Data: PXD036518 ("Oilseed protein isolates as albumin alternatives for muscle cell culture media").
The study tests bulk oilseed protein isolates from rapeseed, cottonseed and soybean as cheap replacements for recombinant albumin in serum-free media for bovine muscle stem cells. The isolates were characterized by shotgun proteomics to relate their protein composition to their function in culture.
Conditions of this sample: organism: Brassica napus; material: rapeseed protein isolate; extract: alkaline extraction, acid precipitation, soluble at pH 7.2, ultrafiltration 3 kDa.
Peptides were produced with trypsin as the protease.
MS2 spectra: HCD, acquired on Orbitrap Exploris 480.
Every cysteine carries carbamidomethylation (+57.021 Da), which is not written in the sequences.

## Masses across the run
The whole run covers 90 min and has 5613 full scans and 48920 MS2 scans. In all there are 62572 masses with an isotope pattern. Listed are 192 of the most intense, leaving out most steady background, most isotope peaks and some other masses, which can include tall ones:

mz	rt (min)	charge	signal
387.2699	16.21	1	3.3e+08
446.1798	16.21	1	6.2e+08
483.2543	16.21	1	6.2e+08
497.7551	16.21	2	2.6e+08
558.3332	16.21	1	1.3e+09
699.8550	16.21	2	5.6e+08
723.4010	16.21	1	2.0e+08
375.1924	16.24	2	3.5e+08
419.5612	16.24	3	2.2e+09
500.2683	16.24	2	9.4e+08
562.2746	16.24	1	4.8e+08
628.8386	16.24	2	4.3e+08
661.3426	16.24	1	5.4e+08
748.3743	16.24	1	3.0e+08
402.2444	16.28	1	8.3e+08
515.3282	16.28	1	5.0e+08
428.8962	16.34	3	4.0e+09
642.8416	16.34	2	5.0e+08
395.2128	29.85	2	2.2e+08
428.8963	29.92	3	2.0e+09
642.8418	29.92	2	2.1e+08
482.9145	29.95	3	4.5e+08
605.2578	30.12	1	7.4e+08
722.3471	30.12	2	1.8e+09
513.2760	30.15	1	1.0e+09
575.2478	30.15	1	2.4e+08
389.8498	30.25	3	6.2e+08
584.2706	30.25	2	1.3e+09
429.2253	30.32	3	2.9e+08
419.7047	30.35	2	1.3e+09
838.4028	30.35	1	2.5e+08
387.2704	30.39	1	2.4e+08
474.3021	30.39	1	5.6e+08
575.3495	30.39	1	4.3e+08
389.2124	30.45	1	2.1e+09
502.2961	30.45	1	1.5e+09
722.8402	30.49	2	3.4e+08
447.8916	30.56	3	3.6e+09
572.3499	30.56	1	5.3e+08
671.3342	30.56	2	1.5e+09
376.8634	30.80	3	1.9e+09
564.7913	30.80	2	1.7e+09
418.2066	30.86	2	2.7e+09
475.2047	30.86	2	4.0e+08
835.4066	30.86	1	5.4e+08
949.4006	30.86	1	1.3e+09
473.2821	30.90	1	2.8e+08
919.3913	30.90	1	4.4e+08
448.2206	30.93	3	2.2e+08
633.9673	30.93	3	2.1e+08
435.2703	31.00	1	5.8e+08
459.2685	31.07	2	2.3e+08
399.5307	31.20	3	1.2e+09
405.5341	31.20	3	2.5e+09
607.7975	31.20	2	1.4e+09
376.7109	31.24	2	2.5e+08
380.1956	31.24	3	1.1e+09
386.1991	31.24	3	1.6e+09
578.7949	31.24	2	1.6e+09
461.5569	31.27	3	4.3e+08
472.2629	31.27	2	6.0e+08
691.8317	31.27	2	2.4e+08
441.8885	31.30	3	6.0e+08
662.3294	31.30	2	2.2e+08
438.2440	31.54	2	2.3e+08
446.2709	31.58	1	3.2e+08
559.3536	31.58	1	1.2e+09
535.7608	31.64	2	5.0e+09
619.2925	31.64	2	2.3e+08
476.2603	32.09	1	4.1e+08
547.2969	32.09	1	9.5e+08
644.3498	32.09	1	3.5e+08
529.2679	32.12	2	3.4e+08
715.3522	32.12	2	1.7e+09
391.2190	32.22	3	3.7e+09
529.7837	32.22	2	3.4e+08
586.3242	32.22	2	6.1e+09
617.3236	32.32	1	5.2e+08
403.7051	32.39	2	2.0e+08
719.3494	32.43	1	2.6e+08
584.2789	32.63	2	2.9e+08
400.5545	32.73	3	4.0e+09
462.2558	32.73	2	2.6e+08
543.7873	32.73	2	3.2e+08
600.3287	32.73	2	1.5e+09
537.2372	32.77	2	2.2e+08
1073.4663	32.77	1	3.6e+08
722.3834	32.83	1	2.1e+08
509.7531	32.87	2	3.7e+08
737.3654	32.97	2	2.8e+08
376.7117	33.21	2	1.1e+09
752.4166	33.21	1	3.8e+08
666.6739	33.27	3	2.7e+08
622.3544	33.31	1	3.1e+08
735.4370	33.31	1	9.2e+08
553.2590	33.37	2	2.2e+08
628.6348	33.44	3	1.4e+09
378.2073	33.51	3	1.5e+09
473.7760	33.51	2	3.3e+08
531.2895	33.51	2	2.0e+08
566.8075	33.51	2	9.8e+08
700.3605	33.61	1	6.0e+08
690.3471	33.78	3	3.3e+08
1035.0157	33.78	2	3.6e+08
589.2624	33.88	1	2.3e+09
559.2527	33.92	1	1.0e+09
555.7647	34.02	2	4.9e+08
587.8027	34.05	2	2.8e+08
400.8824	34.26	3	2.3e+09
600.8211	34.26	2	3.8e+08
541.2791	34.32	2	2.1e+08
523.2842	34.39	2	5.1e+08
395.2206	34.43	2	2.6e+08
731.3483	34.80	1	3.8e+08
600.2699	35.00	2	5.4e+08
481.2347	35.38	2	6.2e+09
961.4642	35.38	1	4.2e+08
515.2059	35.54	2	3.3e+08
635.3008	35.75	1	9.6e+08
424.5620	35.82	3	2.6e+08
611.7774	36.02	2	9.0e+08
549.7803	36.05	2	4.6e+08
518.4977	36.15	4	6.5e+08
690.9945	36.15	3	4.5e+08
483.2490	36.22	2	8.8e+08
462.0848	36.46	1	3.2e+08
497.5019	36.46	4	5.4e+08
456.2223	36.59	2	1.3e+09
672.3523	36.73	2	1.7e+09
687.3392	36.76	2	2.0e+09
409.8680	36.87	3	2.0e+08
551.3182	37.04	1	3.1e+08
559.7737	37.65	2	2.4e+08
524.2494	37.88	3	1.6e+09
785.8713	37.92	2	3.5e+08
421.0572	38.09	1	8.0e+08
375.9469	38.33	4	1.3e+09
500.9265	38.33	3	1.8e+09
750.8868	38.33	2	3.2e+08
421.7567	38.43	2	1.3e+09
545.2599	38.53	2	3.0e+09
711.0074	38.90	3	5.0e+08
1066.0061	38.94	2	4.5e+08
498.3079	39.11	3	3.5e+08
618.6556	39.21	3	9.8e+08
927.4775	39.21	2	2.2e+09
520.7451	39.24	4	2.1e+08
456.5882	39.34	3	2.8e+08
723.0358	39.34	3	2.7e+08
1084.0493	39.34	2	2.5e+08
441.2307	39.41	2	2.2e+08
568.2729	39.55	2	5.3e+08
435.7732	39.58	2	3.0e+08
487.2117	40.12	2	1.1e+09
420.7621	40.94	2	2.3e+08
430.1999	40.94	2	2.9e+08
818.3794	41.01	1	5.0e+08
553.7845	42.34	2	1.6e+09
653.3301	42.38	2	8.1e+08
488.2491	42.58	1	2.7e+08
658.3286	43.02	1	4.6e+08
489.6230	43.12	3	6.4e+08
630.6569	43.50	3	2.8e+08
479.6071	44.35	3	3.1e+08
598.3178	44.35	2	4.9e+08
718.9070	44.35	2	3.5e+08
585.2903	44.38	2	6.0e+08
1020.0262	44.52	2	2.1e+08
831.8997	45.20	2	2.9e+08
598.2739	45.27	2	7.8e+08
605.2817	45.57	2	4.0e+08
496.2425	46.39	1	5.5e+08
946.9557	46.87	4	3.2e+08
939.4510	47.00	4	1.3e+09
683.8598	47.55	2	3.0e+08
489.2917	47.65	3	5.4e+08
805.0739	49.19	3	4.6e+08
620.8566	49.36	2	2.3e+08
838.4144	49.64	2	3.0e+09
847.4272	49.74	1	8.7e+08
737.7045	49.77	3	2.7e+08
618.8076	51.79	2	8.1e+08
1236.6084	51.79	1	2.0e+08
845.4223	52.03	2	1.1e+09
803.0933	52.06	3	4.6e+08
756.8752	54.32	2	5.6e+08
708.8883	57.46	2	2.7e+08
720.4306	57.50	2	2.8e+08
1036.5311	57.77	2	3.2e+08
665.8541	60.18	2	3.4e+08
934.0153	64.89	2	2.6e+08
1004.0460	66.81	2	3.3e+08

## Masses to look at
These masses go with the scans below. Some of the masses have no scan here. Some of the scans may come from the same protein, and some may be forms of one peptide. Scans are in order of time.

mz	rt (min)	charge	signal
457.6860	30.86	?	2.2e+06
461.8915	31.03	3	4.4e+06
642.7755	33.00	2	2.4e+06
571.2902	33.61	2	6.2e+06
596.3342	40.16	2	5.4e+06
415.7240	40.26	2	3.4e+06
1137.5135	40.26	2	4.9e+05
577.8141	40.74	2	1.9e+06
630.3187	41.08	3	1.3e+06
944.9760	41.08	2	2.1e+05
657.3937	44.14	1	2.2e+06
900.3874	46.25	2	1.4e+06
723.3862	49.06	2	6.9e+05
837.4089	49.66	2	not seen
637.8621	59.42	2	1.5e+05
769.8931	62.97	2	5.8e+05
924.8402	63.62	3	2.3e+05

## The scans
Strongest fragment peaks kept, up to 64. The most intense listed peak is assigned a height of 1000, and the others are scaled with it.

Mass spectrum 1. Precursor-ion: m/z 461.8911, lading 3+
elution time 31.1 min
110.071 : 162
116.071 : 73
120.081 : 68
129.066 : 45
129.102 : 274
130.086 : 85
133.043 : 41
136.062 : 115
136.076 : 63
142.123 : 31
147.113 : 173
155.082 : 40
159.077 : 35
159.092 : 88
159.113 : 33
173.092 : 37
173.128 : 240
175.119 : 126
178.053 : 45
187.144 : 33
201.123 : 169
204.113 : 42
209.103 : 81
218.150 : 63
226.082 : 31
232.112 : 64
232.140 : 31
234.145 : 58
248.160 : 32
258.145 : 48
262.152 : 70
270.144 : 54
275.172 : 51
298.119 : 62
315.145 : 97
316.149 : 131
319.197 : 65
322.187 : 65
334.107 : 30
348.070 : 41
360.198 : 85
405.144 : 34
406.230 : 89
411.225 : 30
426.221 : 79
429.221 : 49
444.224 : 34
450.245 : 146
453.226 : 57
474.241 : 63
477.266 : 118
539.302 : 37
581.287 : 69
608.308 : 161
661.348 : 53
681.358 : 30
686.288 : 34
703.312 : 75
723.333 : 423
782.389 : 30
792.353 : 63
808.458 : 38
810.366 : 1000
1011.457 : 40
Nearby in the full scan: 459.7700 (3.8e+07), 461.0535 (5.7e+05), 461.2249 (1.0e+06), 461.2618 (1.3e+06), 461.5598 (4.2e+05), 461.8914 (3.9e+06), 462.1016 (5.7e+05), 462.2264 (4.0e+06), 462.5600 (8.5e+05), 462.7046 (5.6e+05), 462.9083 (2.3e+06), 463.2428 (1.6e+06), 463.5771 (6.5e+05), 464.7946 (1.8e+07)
Proposed peptides:
1. AHIQMVNDNGQR isolated at M+1 - good
Peak assignments: 175.119 (y1); 360.198 (y3); 474.241 (y4); 703.312 (y6); 209.103 (b2); 322.187 (b3); 450.245 (b4); 581.287 (b5); 686.288 (y6-NH3); 110.071 (H immonium)

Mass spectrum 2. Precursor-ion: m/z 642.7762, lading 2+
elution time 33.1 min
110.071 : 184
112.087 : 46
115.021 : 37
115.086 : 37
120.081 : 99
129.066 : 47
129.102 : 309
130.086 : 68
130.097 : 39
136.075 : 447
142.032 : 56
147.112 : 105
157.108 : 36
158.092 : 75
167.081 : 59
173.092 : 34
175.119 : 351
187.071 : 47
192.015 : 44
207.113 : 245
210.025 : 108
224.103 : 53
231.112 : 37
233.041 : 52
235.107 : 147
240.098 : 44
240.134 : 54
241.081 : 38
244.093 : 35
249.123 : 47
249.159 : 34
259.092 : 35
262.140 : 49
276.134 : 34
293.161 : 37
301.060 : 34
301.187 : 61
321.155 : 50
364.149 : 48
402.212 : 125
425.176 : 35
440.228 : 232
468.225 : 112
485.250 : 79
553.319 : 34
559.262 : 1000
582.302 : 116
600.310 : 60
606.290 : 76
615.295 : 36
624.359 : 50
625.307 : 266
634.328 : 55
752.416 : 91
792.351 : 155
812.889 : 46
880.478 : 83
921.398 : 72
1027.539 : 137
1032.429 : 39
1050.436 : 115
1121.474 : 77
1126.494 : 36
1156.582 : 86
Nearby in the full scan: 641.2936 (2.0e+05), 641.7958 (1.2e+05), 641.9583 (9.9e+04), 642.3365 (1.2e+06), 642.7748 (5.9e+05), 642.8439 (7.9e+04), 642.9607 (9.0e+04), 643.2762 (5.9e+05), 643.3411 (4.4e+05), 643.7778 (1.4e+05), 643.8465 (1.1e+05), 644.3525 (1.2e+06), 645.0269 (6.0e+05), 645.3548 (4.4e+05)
Proposed peptides:
1. YAEEGEGGMVDK - firm
Peak assignments: 147.112 (y1); 262.140 (y2); 606.290 (y6); 792.351 (y8); 921.398 (y9); 1050.436 (y10); 1121.474 (y11); 235.107 (b2); 364.149 (b3); 129.102 (y1-H2O); 130.086 (y1-NH3); 1032.429 (y10-H2O); 207.113 (a2); 244.093 (int(GEG)); 136.075 (Y immonium)

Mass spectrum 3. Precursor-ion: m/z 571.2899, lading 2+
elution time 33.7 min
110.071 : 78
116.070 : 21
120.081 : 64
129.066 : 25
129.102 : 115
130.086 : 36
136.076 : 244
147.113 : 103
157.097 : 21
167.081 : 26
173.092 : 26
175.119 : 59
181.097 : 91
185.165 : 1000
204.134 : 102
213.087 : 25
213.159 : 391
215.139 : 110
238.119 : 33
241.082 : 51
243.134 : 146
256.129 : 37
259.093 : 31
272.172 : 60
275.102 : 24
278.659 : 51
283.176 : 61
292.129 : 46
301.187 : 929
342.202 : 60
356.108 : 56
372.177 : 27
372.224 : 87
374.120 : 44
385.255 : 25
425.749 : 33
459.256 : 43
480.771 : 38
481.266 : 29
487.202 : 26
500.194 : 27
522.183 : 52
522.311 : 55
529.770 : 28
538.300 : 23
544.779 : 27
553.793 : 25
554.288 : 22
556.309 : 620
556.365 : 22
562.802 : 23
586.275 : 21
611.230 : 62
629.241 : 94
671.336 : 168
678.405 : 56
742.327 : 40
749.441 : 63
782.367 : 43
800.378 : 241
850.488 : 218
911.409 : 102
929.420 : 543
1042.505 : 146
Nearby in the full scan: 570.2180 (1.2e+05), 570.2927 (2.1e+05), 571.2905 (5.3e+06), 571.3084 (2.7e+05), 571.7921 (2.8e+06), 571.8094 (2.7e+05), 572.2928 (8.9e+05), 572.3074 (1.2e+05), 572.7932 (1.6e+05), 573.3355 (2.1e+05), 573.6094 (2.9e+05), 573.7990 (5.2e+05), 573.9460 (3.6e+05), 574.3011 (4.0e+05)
Proposed peptides:
1. VLEEDPSAPGK - firm
Peak assignments: 147.113 (y1); 204.134 (y2); 301.187 (y3); 372.224 (y4); 459.256 (y5); 556.309 (y6); 278.659 (y6^2); 671.336 (y7); 800.378 (y8); 929.420 (y9); 1042.505 (y10); 213.159 (b2); 342.202 (b3); 586.275 (b5); 129.102 (y1-H2O); 130.086 (y1-NH3); 283.176 (y3-H2O); 538.300 (y6-H2O); 782.367 (y8-H2O); 911.409 (y9-H2O); 185.165 (a2); 213.087 (int(DP)); 215.139 (int(LE-CO)); 238.119 (int(PSA-H2O)); 241.082 (int(EE-H2O)); 243.134 (int(LE)); 256.129 (int(PSA)); 259.093 (int(EE)); 356.108 (int(EED-H2O)); 372.177 (int(LEE)); 374.120 (int(EED)); 487.202 (int(LEED))

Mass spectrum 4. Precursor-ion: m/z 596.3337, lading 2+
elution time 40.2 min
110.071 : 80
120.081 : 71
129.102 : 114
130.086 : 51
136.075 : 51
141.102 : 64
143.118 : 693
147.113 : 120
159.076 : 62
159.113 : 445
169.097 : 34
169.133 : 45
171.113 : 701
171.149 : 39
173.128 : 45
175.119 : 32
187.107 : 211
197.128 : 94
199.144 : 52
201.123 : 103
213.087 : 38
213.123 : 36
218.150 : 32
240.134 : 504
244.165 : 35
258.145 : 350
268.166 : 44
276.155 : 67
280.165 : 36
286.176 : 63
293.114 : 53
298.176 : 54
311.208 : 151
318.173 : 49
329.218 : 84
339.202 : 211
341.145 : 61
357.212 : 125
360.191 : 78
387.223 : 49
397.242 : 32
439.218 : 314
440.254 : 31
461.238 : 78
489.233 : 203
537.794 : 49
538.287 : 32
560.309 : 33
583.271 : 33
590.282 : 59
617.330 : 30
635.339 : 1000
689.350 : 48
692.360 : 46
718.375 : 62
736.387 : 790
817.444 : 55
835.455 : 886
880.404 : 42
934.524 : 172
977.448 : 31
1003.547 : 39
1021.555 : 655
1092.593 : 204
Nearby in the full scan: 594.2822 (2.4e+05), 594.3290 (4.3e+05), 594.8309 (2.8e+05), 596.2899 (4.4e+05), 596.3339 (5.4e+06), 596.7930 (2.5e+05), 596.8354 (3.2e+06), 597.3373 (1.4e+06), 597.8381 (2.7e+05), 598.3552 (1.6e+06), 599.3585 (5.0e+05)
Proposed peptides:
1. VASVVTPVYEK - firm
Peak assignments: 147.113 (y1); 276.155 (y2); 439.218 (y3); 538.287 (y4); 635.339 (y5); 318.173 (y5^2); 736.387 (y6); 835.455 (y7); 934.524 (y8); 1021.555 (y9); 1092.593 (y10); 171.113 (b2); 258.145 (b3); 357.212 (b4); 129.102 (y1-H2O); 130.086 (y1-NH3); 617.330 (y5-H2O); 718.375 (y6-H2O); 817.444 (y7-H2O); 1003.547 (y9-H2O); 537.794 (y10-H2O^2); 240.134 (b3-H2O); 339.202 (b4-H2O); 143.118 (a2); 329.218 (a4); 159.076 (int(AS)); 159.113 (int(SV-CO)); 169.097 (int(SV-H2O)); 169.133 (int(PV-CO)); 171.149 (int(VV-CO)); 173.128 (int(VT-CO)); 187.107 (int(SV)); 197.128 (int(PV)); 199.144 (int(VV)); 201.123 (int(VT)); 268.166 (int(SVV-H2O)); 280.165 (int(VTP-H2O)); 286.176 (int(SVV)); 293.114 (int(YE)); 298.176 (int(VTP)); 360.191 (int(PVY)); 387.223 (int(SVVT)); 397.242 (int(VVTP)); 461.238 (int(TPVY)); 489.233 (int(PVYE)); 136.075 (Y immonium)

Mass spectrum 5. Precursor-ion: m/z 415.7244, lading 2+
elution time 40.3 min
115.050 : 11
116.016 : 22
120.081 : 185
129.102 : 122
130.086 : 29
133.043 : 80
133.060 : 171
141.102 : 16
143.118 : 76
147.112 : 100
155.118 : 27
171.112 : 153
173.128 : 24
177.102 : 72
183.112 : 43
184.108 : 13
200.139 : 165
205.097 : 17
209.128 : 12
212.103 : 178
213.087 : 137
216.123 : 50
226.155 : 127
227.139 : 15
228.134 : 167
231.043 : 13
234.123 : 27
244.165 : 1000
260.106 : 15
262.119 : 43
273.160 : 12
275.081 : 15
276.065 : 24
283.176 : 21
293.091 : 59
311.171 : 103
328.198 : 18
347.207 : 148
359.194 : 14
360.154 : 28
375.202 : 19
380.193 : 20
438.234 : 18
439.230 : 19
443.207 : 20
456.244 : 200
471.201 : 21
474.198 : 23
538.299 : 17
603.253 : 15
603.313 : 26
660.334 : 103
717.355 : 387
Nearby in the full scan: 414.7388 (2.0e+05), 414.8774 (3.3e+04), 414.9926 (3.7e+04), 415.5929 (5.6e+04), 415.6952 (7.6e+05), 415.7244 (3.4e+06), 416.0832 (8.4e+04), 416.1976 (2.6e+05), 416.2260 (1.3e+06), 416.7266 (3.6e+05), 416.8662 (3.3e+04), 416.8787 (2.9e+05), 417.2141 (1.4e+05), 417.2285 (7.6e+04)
Proposed peptides:
1. LGGFPDPK - firm
Peak assignments: 147.112 (y1); 244.165 (y2); 359.194 (y3); 456.244 (y4); 603.313 (y5); 660.334 (y6); 717.355 (y7); 171.112 (b2); 228.134 (b3); 375.202 (b4); 129.102 (y1-H2O); 130.086 (y1-NH3); 226.155 (y2-H2O); 227.139 (y2-NH3); 438.234 (y4-H2O); 143.118 (a2); 200.139 (a3); 347.207 (a4); 115.050 (int(GG)); 177.102 (int(GF-CO)); 205.097 (int(GF)); 213.087 (int(PD)); 262.119 (int(GGF)); 360.154 (int(FPD)); 120.081 (F immonium)

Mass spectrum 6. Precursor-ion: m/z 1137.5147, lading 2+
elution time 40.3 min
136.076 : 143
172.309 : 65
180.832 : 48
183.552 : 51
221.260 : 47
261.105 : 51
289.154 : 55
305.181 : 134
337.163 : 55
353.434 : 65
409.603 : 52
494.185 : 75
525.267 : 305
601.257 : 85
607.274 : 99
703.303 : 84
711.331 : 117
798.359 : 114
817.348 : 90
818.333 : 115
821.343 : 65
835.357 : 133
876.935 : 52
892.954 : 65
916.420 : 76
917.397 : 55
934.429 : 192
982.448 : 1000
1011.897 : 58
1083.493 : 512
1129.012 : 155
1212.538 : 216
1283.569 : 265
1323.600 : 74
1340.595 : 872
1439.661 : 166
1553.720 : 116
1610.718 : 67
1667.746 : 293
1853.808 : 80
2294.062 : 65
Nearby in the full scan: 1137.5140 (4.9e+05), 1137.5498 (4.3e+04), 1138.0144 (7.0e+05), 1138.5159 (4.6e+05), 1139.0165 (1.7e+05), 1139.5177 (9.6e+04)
Proposed peptides:
1. LGYSGEGGNVGAETPSSGEGYGTK - firm
Peak assignments: 305.181 (y3); 525.267 (y5); 711.331 (y7); 798.359 (y8); 982.448 (y10); 1083.493 (y11); 1212.538 (y12); 1283.569 (y13); 1340.595 (y14); 1439.661 (y15); 1553.720 (y16); 1610.718 (y17); 1667.746 (y18); 1853.808 (y20); 607.274 (b6); 835.357 (b9); 934.429 (b10); 703.303 (b8-H2O); 817.348 (b9-H2O); 818.333 (b9-NH3); 916.420 (b10-H2O); 917.397 (b10-NH3); 1129.012 (prec-NH3^2); 136.076 (Y immonium)

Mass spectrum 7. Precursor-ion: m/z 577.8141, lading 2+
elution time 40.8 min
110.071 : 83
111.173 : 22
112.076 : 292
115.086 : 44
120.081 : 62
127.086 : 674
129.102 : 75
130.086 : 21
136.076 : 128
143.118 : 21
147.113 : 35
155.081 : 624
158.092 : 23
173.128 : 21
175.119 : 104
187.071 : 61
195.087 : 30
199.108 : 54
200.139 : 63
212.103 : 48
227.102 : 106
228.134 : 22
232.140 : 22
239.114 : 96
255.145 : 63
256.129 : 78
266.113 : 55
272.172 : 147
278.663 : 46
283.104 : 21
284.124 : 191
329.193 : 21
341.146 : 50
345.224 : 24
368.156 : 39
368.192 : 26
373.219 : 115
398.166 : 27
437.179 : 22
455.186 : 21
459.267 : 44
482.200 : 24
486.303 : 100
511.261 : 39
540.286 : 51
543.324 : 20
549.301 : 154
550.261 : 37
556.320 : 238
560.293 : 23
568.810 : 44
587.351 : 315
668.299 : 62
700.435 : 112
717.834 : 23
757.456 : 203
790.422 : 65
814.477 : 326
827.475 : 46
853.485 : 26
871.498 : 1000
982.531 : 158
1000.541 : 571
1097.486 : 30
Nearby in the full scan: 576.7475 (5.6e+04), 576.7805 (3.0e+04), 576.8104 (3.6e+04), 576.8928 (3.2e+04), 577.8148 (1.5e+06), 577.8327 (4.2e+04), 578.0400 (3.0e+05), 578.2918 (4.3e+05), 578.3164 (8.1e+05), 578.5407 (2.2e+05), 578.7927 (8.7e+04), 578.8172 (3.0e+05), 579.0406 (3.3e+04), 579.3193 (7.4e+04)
Proposed peptides:
1. GPEGGGLTLTPR - firm
Peak assignments: 175.119 (y1); 272.172 (y2); 373.219 (y3); 486.303 (y4); 587.351 (y5); 700.435 (y6); 757.456 (y7); 814.477 (y8); 871.498 (y9); 1000.541 (y10); 549.301 (y11^2); 155.081 (b2); 284.124 (b3); 341.146 (b4); 398.166 (b5); 455.186 (b6); 158.092 (y1-NH3); 255.145 (y2-NH3); 853.485 (y9-H2O); 982.531 (y10-H2O); 266.113 (b3-H2O); 437.179 (b6-H2O); 550.261 (b7-H2O); 127.086 (a2); 256.129 (a3); 568.810 (prec-H2O^2); 187.071 (int(EG)); 199.108 (int(TP)); 227.102 (int(PE)); 228.134 (int(GGL))

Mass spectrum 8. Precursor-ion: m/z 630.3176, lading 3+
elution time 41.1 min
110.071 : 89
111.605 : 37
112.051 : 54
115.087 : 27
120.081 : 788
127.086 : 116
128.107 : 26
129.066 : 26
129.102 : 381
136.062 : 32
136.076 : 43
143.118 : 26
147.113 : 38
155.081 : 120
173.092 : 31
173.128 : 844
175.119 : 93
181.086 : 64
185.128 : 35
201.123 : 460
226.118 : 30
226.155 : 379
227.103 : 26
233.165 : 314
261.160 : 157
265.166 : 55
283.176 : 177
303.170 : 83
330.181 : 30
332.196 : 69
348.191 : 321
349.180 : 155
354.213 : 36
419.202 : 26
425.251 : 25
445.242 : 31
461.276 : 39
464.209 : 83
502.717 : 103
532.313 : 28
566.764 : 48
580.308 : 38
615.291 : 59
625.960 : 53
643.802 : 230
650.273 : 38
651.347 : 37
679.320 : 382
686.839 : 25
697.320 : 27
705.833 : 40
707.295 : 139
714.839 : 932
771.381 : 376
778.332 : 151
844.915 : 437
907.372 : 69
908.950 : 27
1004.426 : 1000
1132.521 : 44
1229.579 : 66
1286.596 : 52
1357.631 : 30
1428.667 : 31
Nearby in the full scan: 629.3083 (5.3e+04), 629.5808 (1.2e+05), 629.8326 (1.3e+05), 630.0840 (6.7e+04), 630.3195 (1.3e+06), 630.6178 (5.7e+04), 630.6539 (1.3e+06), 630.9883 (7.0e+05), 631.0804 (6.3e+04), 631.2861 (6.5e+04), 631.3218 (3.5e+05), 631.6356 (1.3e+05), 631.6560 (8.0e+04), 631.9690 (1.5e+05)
Proposed peptides:
1. SLFIAAGPKPEAGGEDSSR - firm
Peak assignments: 175.119 (y1); 349.180 (y3); 464.209 (y4); 650.273 (y6); 707.295 (y7); 778.332 (y8); 907.372 (y9); 1004.426 (y10); 502.717 (y10^2); 1132.521 (y11); 566.764 (y11^2); 1229.579 (y12); 615.291 (y12^2); 1286.596 (y13); 643.802 (y13^2); 1357.631 (y14); 679.320 (y14^2); 1428.667 (y15); 714.839 (y15^2); 771.381 (y16^2); 844.915 (y17^2); 201.123 (b2); 348.191 (b3); 461.276 (b4); 532.313 (b5); 705.833 (y15-H2O^2); 330.181 (b3-H2O); 173.128 (a2); 127.086 (int(GP-CO)); 129.066 (int(AG)); 155.081 (int(GP)); 185.128 (int(IA)); 226.118 (int(AGP)); 226.155 (int(PK)); 227.103 (int(PE)); 233.165 (int(LF-CO)); 261.160 (int(LF)); 283.176 (int(GPK)); 332.196 (int(FIA)); 354.213 (int(AGPK)); 580.308 (int(PKPEAG)); 120.081 (F immonium)

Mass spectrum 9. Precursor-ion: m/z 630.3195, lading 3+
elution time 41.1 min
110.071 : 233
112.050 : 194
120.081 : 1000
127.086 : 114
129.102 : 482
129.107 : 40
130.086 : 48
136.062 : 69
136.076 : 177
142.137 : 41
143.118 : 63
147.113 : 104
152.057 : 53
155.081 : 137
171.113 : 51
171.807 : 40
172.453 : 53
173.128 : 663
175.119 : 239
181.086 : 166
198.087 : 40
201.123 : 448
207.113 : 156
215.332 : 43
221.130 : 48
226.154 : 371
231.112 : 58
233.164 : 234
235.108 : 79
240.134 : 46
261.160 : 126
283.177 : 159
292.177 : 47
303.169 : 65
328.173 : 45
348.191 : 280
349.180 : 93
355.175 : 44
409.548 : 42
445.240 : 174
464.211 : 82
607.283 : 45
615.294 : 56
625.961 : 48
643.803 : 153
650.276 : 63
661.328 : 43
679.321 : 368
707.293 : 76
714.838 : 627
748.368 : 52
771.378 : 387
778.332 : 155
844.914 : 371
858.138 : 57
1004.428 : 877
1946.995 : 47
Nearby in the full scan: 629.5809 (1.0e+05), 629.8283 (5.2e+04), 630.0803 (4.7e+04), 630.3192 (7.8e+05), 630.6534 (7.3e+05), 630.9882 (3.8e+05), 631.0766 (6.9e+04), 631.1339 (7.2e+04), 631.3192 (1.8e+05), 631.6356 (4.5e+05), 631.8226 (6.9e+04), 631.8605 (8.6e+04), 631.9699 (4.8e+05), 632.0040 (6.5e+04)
Same precursor as scan 8 and at about the same time. Recurring here: scan 8's y8, y10, y12^2, y13^2, y14^2, y15^2, y16^2 and y17^2.
Proposed peptides:
1. SLFIAAGPKPEAGGEDSSR - firm
Peak assignments: 175.119 (y1); 349.180 (y3); 464.211 (y4); 650.276 (y6); 707.293 (y7); 778.332 (y8); 1004.428 (y10); 615.294 (y12^2); 643.803 (y13^2); 679.321 (y14^2); 714.838 (y15^2); 771.378 (y16^2); 844.914 (y17^2); 201.123 (b2); 348.191 (b3); 173.128 (a2); 127.086 (int(GP-CO)); 155.081 (int(GP)); 226.154 (int(PK)); 233.164 (int(LF-CO)); 261.160 (int(LF)); 283.177 (int(GPK)); 120.081 (F immonium)

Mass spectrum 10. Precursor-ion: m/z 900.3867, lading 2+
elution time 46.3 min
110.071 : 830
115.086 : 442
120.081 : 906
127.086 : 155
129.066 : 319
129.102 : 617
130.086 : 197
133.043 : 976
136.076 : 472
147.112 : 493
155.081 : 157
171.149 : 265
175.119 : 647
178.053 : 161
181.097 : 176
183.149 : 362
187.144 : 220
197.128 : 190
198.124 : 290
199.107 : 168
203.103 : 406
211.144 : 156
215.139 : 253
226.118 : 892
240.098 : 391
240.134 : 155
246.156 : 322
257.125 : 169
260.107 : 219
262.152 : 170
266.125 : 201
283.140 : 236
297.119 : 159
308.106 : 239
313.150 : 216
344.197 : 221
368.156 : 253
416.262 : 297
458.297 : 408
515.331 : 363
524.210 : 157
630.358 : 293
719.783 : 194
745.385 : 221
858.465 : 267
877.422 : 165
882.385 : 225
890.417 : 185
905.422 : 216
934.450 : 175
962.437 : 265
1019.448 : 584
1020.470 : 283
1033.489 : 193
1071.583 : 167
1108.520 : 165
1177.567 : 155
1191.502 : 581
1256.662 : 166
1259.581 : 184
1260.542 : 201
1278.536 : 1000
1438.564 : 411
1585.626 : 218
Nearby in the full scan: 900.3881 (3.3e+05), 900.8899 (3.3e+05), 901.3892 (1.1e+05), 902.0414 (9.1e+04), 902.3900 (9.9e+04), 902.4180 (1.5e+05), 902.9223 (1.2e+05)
Proposed peptides:
1. ITFCSGDGGCDDVGIAR - firm
Peak assignments: 175.119 (y1); 246.156 (y2); 416.262 (y4); 515.331 (y5); 630.358 (y6); 745.385 (y7); 905.422 (y8); 962.437 (y9); 1019.448 (y10); 1191.502 (y12); 1278.536 (y13); 1438.564 (y14); 719.783 (y14^2); 1585.626 (y15); 215.139 (b2); 1260.542 (y13-H2O); 197.128 (b2-H2O); 344.197 (b3-H2O); 187.144 (a2); 120.081 (F immonium); 133.043 (C(cam) immonium)

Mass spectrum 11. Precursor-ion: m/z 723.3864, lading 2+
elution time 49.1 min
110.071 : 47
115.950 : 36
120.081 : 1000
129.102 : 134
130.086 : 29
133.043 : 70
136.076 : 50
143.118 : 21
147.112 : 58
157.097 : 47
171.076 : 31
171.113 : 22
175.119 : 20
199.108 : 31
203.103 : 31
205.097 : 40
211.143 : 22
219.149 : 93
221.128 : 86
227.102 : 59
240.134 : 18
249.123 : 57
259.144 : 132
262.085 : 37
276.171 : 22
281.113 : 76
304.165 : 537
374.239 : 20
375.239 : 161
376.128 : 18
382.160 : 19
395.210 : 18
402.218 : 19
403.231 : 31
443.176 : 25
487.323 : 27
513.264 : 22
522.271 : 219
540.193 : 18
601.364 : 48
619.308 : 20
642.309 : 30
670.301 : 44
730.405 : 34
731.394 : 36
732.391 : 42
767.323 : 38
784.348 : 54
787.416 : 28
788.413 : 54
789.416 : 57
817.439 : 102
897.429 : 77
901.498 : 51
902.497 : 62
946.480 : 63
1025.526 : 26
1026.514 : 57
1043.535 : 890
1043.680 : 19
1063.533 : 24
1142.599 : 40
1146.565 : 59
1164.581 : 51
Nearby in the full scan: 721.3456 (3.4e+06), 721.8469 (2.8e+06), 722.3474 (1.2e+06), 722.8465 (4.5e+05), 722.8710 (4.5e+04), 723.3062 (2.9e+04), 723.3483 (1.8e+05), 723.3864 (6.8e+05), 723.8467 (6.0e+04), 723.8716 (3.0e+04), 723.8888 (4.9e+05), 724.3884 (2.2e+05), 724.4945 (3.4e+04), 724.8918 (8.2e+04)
Proposed peptides:
1. VGFVPESENLNIK - firm
Peak assignments: 147.112 (y1); 374.239 (y3); 487.323 (y4); 601.364 (y5); 730.405 (y6); 817.439 (y7); 946.480 (y8); 1043.535 (y9); 522.271 (y9^2); 1142.599 (y10); 157.097 (b2); 304.165 (b3); 403.231 (b4); 130.086 (y1-NH3); 1025.526 (y9-H2O); 1026.514 (y9-NH3); 513.264 (y9-H2O^2); 129.102 (a2); 276.171 (a3); 375.239 (a4); 199.108 (int(PE-CO)); 205.097 (int(GF)); 227.102 (int(PE)); 443.176 (int(PESE)); 670.301 (int(PESENL)); 120.081 (F immonium)

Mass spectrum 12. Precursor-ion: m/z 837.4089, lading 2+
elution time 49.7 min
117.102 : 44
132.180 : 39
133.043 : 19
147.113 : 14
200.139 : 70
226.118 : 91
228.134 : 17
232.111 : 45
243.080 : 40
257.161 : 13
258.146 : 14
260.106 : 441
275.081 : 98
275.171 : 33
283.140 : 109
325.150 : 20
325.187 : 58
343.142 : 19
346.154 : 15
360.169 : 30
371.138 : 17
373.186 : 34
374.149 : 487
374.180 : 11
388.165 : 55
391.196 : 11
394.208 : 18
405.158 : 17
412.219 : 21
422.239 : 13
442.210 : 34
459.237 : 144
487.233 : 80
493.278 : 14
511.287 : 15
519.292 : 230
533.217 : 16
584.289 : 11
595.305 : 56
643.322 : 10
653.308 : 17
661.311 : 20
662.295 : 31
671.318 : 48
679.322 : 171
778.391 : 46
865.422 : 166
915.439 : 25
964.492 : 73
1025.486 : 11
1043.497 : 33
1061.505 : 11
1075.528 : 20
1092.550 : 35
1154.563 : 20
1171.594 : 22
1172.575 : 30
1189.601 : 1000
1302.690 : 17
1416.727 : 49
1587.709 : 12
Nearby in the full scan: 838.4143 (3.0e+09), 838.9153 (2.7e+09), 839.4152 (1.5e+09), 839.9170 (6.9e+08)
Proposed peptides: not identified

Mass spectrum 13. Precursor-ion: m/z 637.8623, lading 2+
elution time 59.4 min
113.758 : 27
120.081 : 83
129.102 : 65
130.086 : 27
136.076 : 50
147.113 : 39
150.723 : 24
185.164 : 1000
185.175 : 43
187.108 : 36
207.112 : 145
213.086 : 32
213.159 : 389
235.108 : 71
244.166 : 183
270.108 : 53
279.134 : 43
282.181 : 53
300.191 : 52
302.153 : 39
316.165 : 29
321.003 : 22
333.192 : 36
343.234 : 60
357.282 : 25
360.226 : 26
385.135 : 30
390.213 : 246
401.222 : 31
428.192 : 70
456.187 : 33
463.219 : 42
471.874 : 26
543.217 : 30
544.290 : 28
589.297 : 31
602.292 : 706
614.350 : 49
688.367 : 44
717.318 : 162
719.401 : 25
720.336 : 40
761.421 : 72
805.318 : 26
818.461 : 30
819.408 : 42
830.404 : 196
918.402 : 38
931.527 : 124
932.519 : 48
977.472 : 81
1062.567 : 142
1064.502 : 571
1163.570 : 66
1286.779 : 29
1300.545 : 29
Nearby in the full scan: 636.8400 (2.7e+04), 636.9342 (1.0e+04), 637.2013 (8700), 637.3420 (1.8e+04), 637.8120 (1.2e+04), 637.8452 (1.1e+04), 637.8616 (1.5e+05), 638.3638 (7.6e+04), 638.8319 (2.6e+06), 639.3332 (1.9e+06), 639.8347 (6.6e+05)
Proposed peptides:
1. IVMGLFGDVVPK - firm
Peak assignments: 147.113 (y1); 244.166 (y2); 343.234 (y3); 614.350 (y6); 761.421 (y7); 931.527 (y9); 1062.567 (y10); 213.159 (b2); 401.222 (b4); 129.102 (y1-H2O); 130.086 (y1-NH3); 185.164 (a2); 302.153 (int(MGL)); 120.081 (F immonium)
Probably co-isolated: IVSFLDPDGWK (2+, m/z 638.83): 300.191 (b3); 333.192 (y2); 390.213 (y3); 602.292 (y5); 717.318 (y6); 830.404 (y7); 977.472 (y8); 1064.502 (y9); 1163.570 (y10)

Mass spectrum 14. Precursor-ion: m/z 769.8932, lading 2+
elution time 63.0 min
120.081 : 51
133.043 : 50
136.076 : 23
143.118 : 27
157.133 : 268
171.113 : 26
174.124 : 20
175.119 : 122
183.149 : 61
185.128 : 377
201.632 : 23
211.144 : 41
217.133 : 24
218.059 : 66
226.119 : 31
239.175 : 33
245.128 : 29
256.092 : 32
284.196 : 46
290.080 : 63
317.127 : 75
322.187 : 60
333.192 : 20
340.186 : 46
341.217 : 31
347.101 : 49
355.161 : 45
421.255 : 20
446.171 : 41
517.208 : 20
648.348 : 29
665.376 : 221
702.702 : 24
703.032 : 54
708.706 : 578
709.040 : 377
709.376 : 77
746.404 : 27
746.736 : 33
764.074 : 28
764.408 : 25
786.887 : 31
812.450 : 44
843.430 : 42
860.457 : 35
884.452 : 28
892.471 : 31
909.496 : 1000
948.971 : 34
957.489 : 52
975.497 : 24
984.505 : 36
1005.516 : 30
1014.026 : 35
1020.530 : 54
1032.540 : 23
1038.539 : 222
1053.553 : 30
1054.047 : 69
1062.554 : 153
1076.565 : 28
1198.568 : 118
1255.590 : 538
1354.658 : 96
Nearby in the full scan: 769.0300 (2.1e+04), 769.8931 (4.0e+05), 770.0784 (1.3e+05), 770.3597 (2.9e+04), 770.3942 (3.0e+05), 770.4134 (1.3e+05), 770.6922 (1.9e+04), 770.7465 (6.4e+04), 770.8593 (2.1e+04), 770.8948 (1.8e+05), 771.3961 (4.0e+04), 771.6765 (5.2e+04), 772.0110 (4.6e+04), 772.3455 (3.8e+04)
Proposed peptides:
1. LAVGCEPFPFVFR - firm
Peak assignments: 175.119 (y1); 322.187 (y2); 421.255 (y3); 665.376 (y5); 812.450 (y6); 909.496 (y7); 1038.539 (y8); 1198.568 (y9); 1255.590 (y10); 1354.658 (y11); 185.128 (b2); 284.196 (b3); 341.217 (b4); 648.348 (y5-NH3); 892.471 (y7-NH3); 1020.530 (y8-H2O); 157.133 (a2); 143.118 (int(AV-CO)); 171.113 (int(AV)); 217.133 (int(PF-CO)); 218.059 (int(GC)); 245.128 (int(PF)); 290.080 (int(CE)); 317.127 (int(VGC)); 347.101 (int(GCE)); 446.171 (int(VGCE)); 120.081 (F immonium); 133.043 (C(cam) immonium)

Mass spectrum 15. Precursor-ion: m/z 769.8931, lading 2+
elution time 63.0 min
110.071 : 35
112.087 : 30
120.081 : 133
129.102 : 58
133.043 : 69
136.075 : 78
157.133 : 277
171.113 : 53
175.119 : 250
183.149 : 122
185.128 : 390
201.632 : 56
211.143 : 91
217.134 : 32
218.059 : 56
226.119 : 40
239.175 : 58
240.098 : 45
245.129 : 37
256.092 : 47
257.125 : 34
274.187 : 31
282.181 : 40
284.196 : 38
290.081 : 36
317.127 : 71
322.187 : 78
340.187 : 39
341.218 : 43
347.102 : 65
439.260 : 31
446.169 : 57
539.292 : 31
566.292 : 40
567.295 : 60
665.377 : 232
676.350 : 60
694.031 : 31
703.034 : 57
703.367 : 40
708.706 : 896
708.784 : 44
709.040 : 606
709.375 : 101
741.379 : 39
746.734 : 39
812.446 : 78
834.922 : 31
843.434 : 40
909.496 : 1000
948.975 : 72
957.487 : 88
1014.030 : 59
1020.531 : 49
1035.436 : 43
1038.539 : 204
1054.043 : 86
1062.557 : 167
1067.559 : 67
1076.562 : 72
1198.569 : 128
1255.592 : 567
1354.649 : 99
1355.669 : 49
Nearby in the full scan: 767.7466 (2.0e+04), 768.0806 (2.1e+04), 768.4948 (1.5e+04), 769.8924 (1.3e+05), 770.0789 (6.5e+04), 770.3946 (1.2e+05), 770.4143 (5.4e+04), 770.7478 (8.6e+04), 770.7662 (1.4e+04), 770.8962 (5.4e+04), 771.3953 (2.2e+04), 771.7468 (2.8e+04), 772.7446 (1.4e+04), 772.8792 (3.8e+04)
The same precursor as scan 14 and at about the same time. Shared peaks include that scan's y2, y5, y6, y7, y8, y9, y10 and y11.
Proposed peptides:
1. LAVGCEPFPFVFR - firm
Peak assignments: 175.119 (y1); 322.187 (y2); 665.377 (y5); 812.446 (y6); 909.496 (y7); 1038.539 (y8); 1198.569 (y9); 1255.592 (y10); 1354.649 (y11); 185.128 (b2); 284.196 (b3); 341.218 (b4); 1020.531 (y8-H2O); 157.133 (a2); 171.113 (int(AV)); 217.134 (int(PF-CO)); 218.059 (int(GC)); 245.129 (int(PF)); 290.081 (int(CE)); 317.127 (int(VGC)); 347.102 (int(GCE)); 446.169 (int(VGCE)); 112.087 (R-NH3 immonium); 120.081 (F immonium); 133.043 (C(cam) immonium)

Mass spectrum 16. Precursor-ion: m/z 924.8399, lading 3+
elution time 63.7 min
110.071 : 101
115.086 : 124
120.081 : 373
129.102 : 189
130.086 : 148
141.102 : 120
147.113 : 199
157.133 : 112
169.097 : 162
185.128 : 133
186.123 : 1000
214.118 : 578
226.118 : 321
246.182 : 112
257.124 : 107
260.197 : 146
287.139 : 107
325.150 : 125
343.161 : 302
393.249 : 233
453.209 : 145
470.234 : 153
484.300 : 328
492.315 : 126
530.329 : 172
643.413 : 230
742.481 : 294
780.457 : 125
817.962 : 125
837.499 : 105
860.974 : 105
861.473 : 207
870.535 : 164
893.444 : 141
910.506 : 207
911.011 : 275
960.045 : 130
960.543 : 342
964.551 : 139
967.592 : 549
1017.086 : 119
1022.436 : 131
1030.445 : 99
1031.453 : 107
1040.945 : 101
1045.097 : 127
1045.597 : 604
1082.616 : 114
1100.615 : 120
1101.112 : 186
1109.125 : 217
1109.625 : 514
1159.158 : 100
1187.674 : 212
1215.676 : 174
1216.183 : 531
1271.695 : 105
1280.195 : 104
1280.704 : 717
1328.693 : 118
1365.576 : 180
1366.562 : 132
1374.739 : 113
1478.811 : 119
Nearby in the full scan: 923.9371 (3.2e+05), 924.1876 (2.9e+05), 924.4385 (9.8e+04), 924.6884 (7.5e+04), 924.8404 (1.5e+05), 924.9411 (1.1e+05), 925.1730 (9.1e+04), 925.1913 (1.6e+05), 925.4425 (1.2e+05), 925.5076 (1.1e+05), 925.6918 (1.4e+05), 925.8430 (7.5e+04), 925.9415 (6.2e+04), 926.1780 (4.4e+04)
Proposed peptides:
1. NVEGGVQGLVVSRPPFATPFEVVFVK - good
Peak assignments: 147.113 (y1); 246.182 (y2); 393.249 (y3); 492.315 (y4); 964.551 (y8); 860.974 (y15^2); 910.506 (y16^2); 960.045 (y17^2); 1045.097 (y19^2); 1109.125 (y20^2); 1215.676 (y23^2); 1280.195 (y24^2); 214.118 (b2); 343.161 (b3); 129.102 (y1-H2O); 130.086 (y1-NH3); 1100.615 (y20-NH3^2); 1271.695 (y24-NH3^2); 325.150 (b3-H2O); 1374.739 (b14-H2O); 186.123 (a2); 120.081 (F immonium); 861.473 (y15^2 M+1); 911.011 (y16^2 M+1); 1101.112 (y20-NH3^2 M+1); 1109.625 (y20^2 M+1)

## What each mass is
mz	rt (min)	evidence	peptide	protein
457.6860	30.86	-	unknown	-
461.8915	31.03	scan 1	AHIQMVNDNGQR isolated at M+1	a variant or close relative of CRU4
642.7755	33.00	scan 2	YAEEGEGGMVDK	Low-temperature-induced 65 kDa protein (A0ABQ7YSU0)
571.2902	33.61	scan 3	VLEEDPSAPGK	Low-temperature-induced 65 kDa protein (A0ABQ7YSU0)
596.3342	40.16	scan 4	VASVVTPVYEK	Low-temperature-induced 65 kDa protein (A0ABQ7YSU0)
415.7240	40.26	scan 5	LGGFPDPK	Low-temperature-induced 65 kDa protein (A0ABQ7YSU0)
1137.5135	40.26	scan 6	LGYSGEGGNVGAETPSSGEGYGTK	Low-temperature-induced 65 kDa protein (A0ABQ7YSU0)
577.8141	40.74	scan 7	GPEGGGLTLTPR	Uncharacterized protein (A0ABQ8CUV5)
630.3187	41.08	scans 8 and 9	SLFIAAGPKPEAGGEDSSR	a variant or close relative of Uncharacterized protein (A0ABQ8CUV5)
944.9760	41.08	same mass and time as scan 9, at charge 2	SLFIAAGPKPEAGGEDSSR	a variant or close relative of Uncharacterized protein (A0ABQ8CUV5)
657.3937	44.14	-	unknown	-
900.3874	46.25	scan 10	ITFCSGDGGCDDVGIAR	Uncharacterized protein (A0ABQ8CUV5)
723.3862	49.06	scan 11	VGFVPESENLNIK	Uncharacterized protein (A0ABQ8CUV5)
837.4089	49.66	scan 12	unknown	-
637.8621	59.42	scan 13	IVMGLFGDVVPK	Peptidyl-prolyl cis-trans isomerase (A0ABQ7YBG7)
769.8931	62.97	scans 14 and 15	LAVGCEPFPFVFR	a variant or close relative of Uncharacterized protein (A0ABQ8CUV5)
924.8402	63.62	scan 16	NVEGGVQGLVVSRPPFATPFEVVFVK	Uncharacterized protein (A0ABQ8CUV5)

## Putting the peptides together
- Scans 2, 3, 4, 5 and 6: 5 peptides of Low-temperature-induced 65 kDa protein (HID58_078199, A0ABQ7YSU0). These scans cover residues 208-218, 350-384, 465-472 and 483-494 of its 562 residues.
- Scans 7, 8, 9, 10, 11, 14, 15 and 16: 6 peptides of Uncharacterized protein (HID58_027706, A0ABQ8CUV5) or of its close relatives.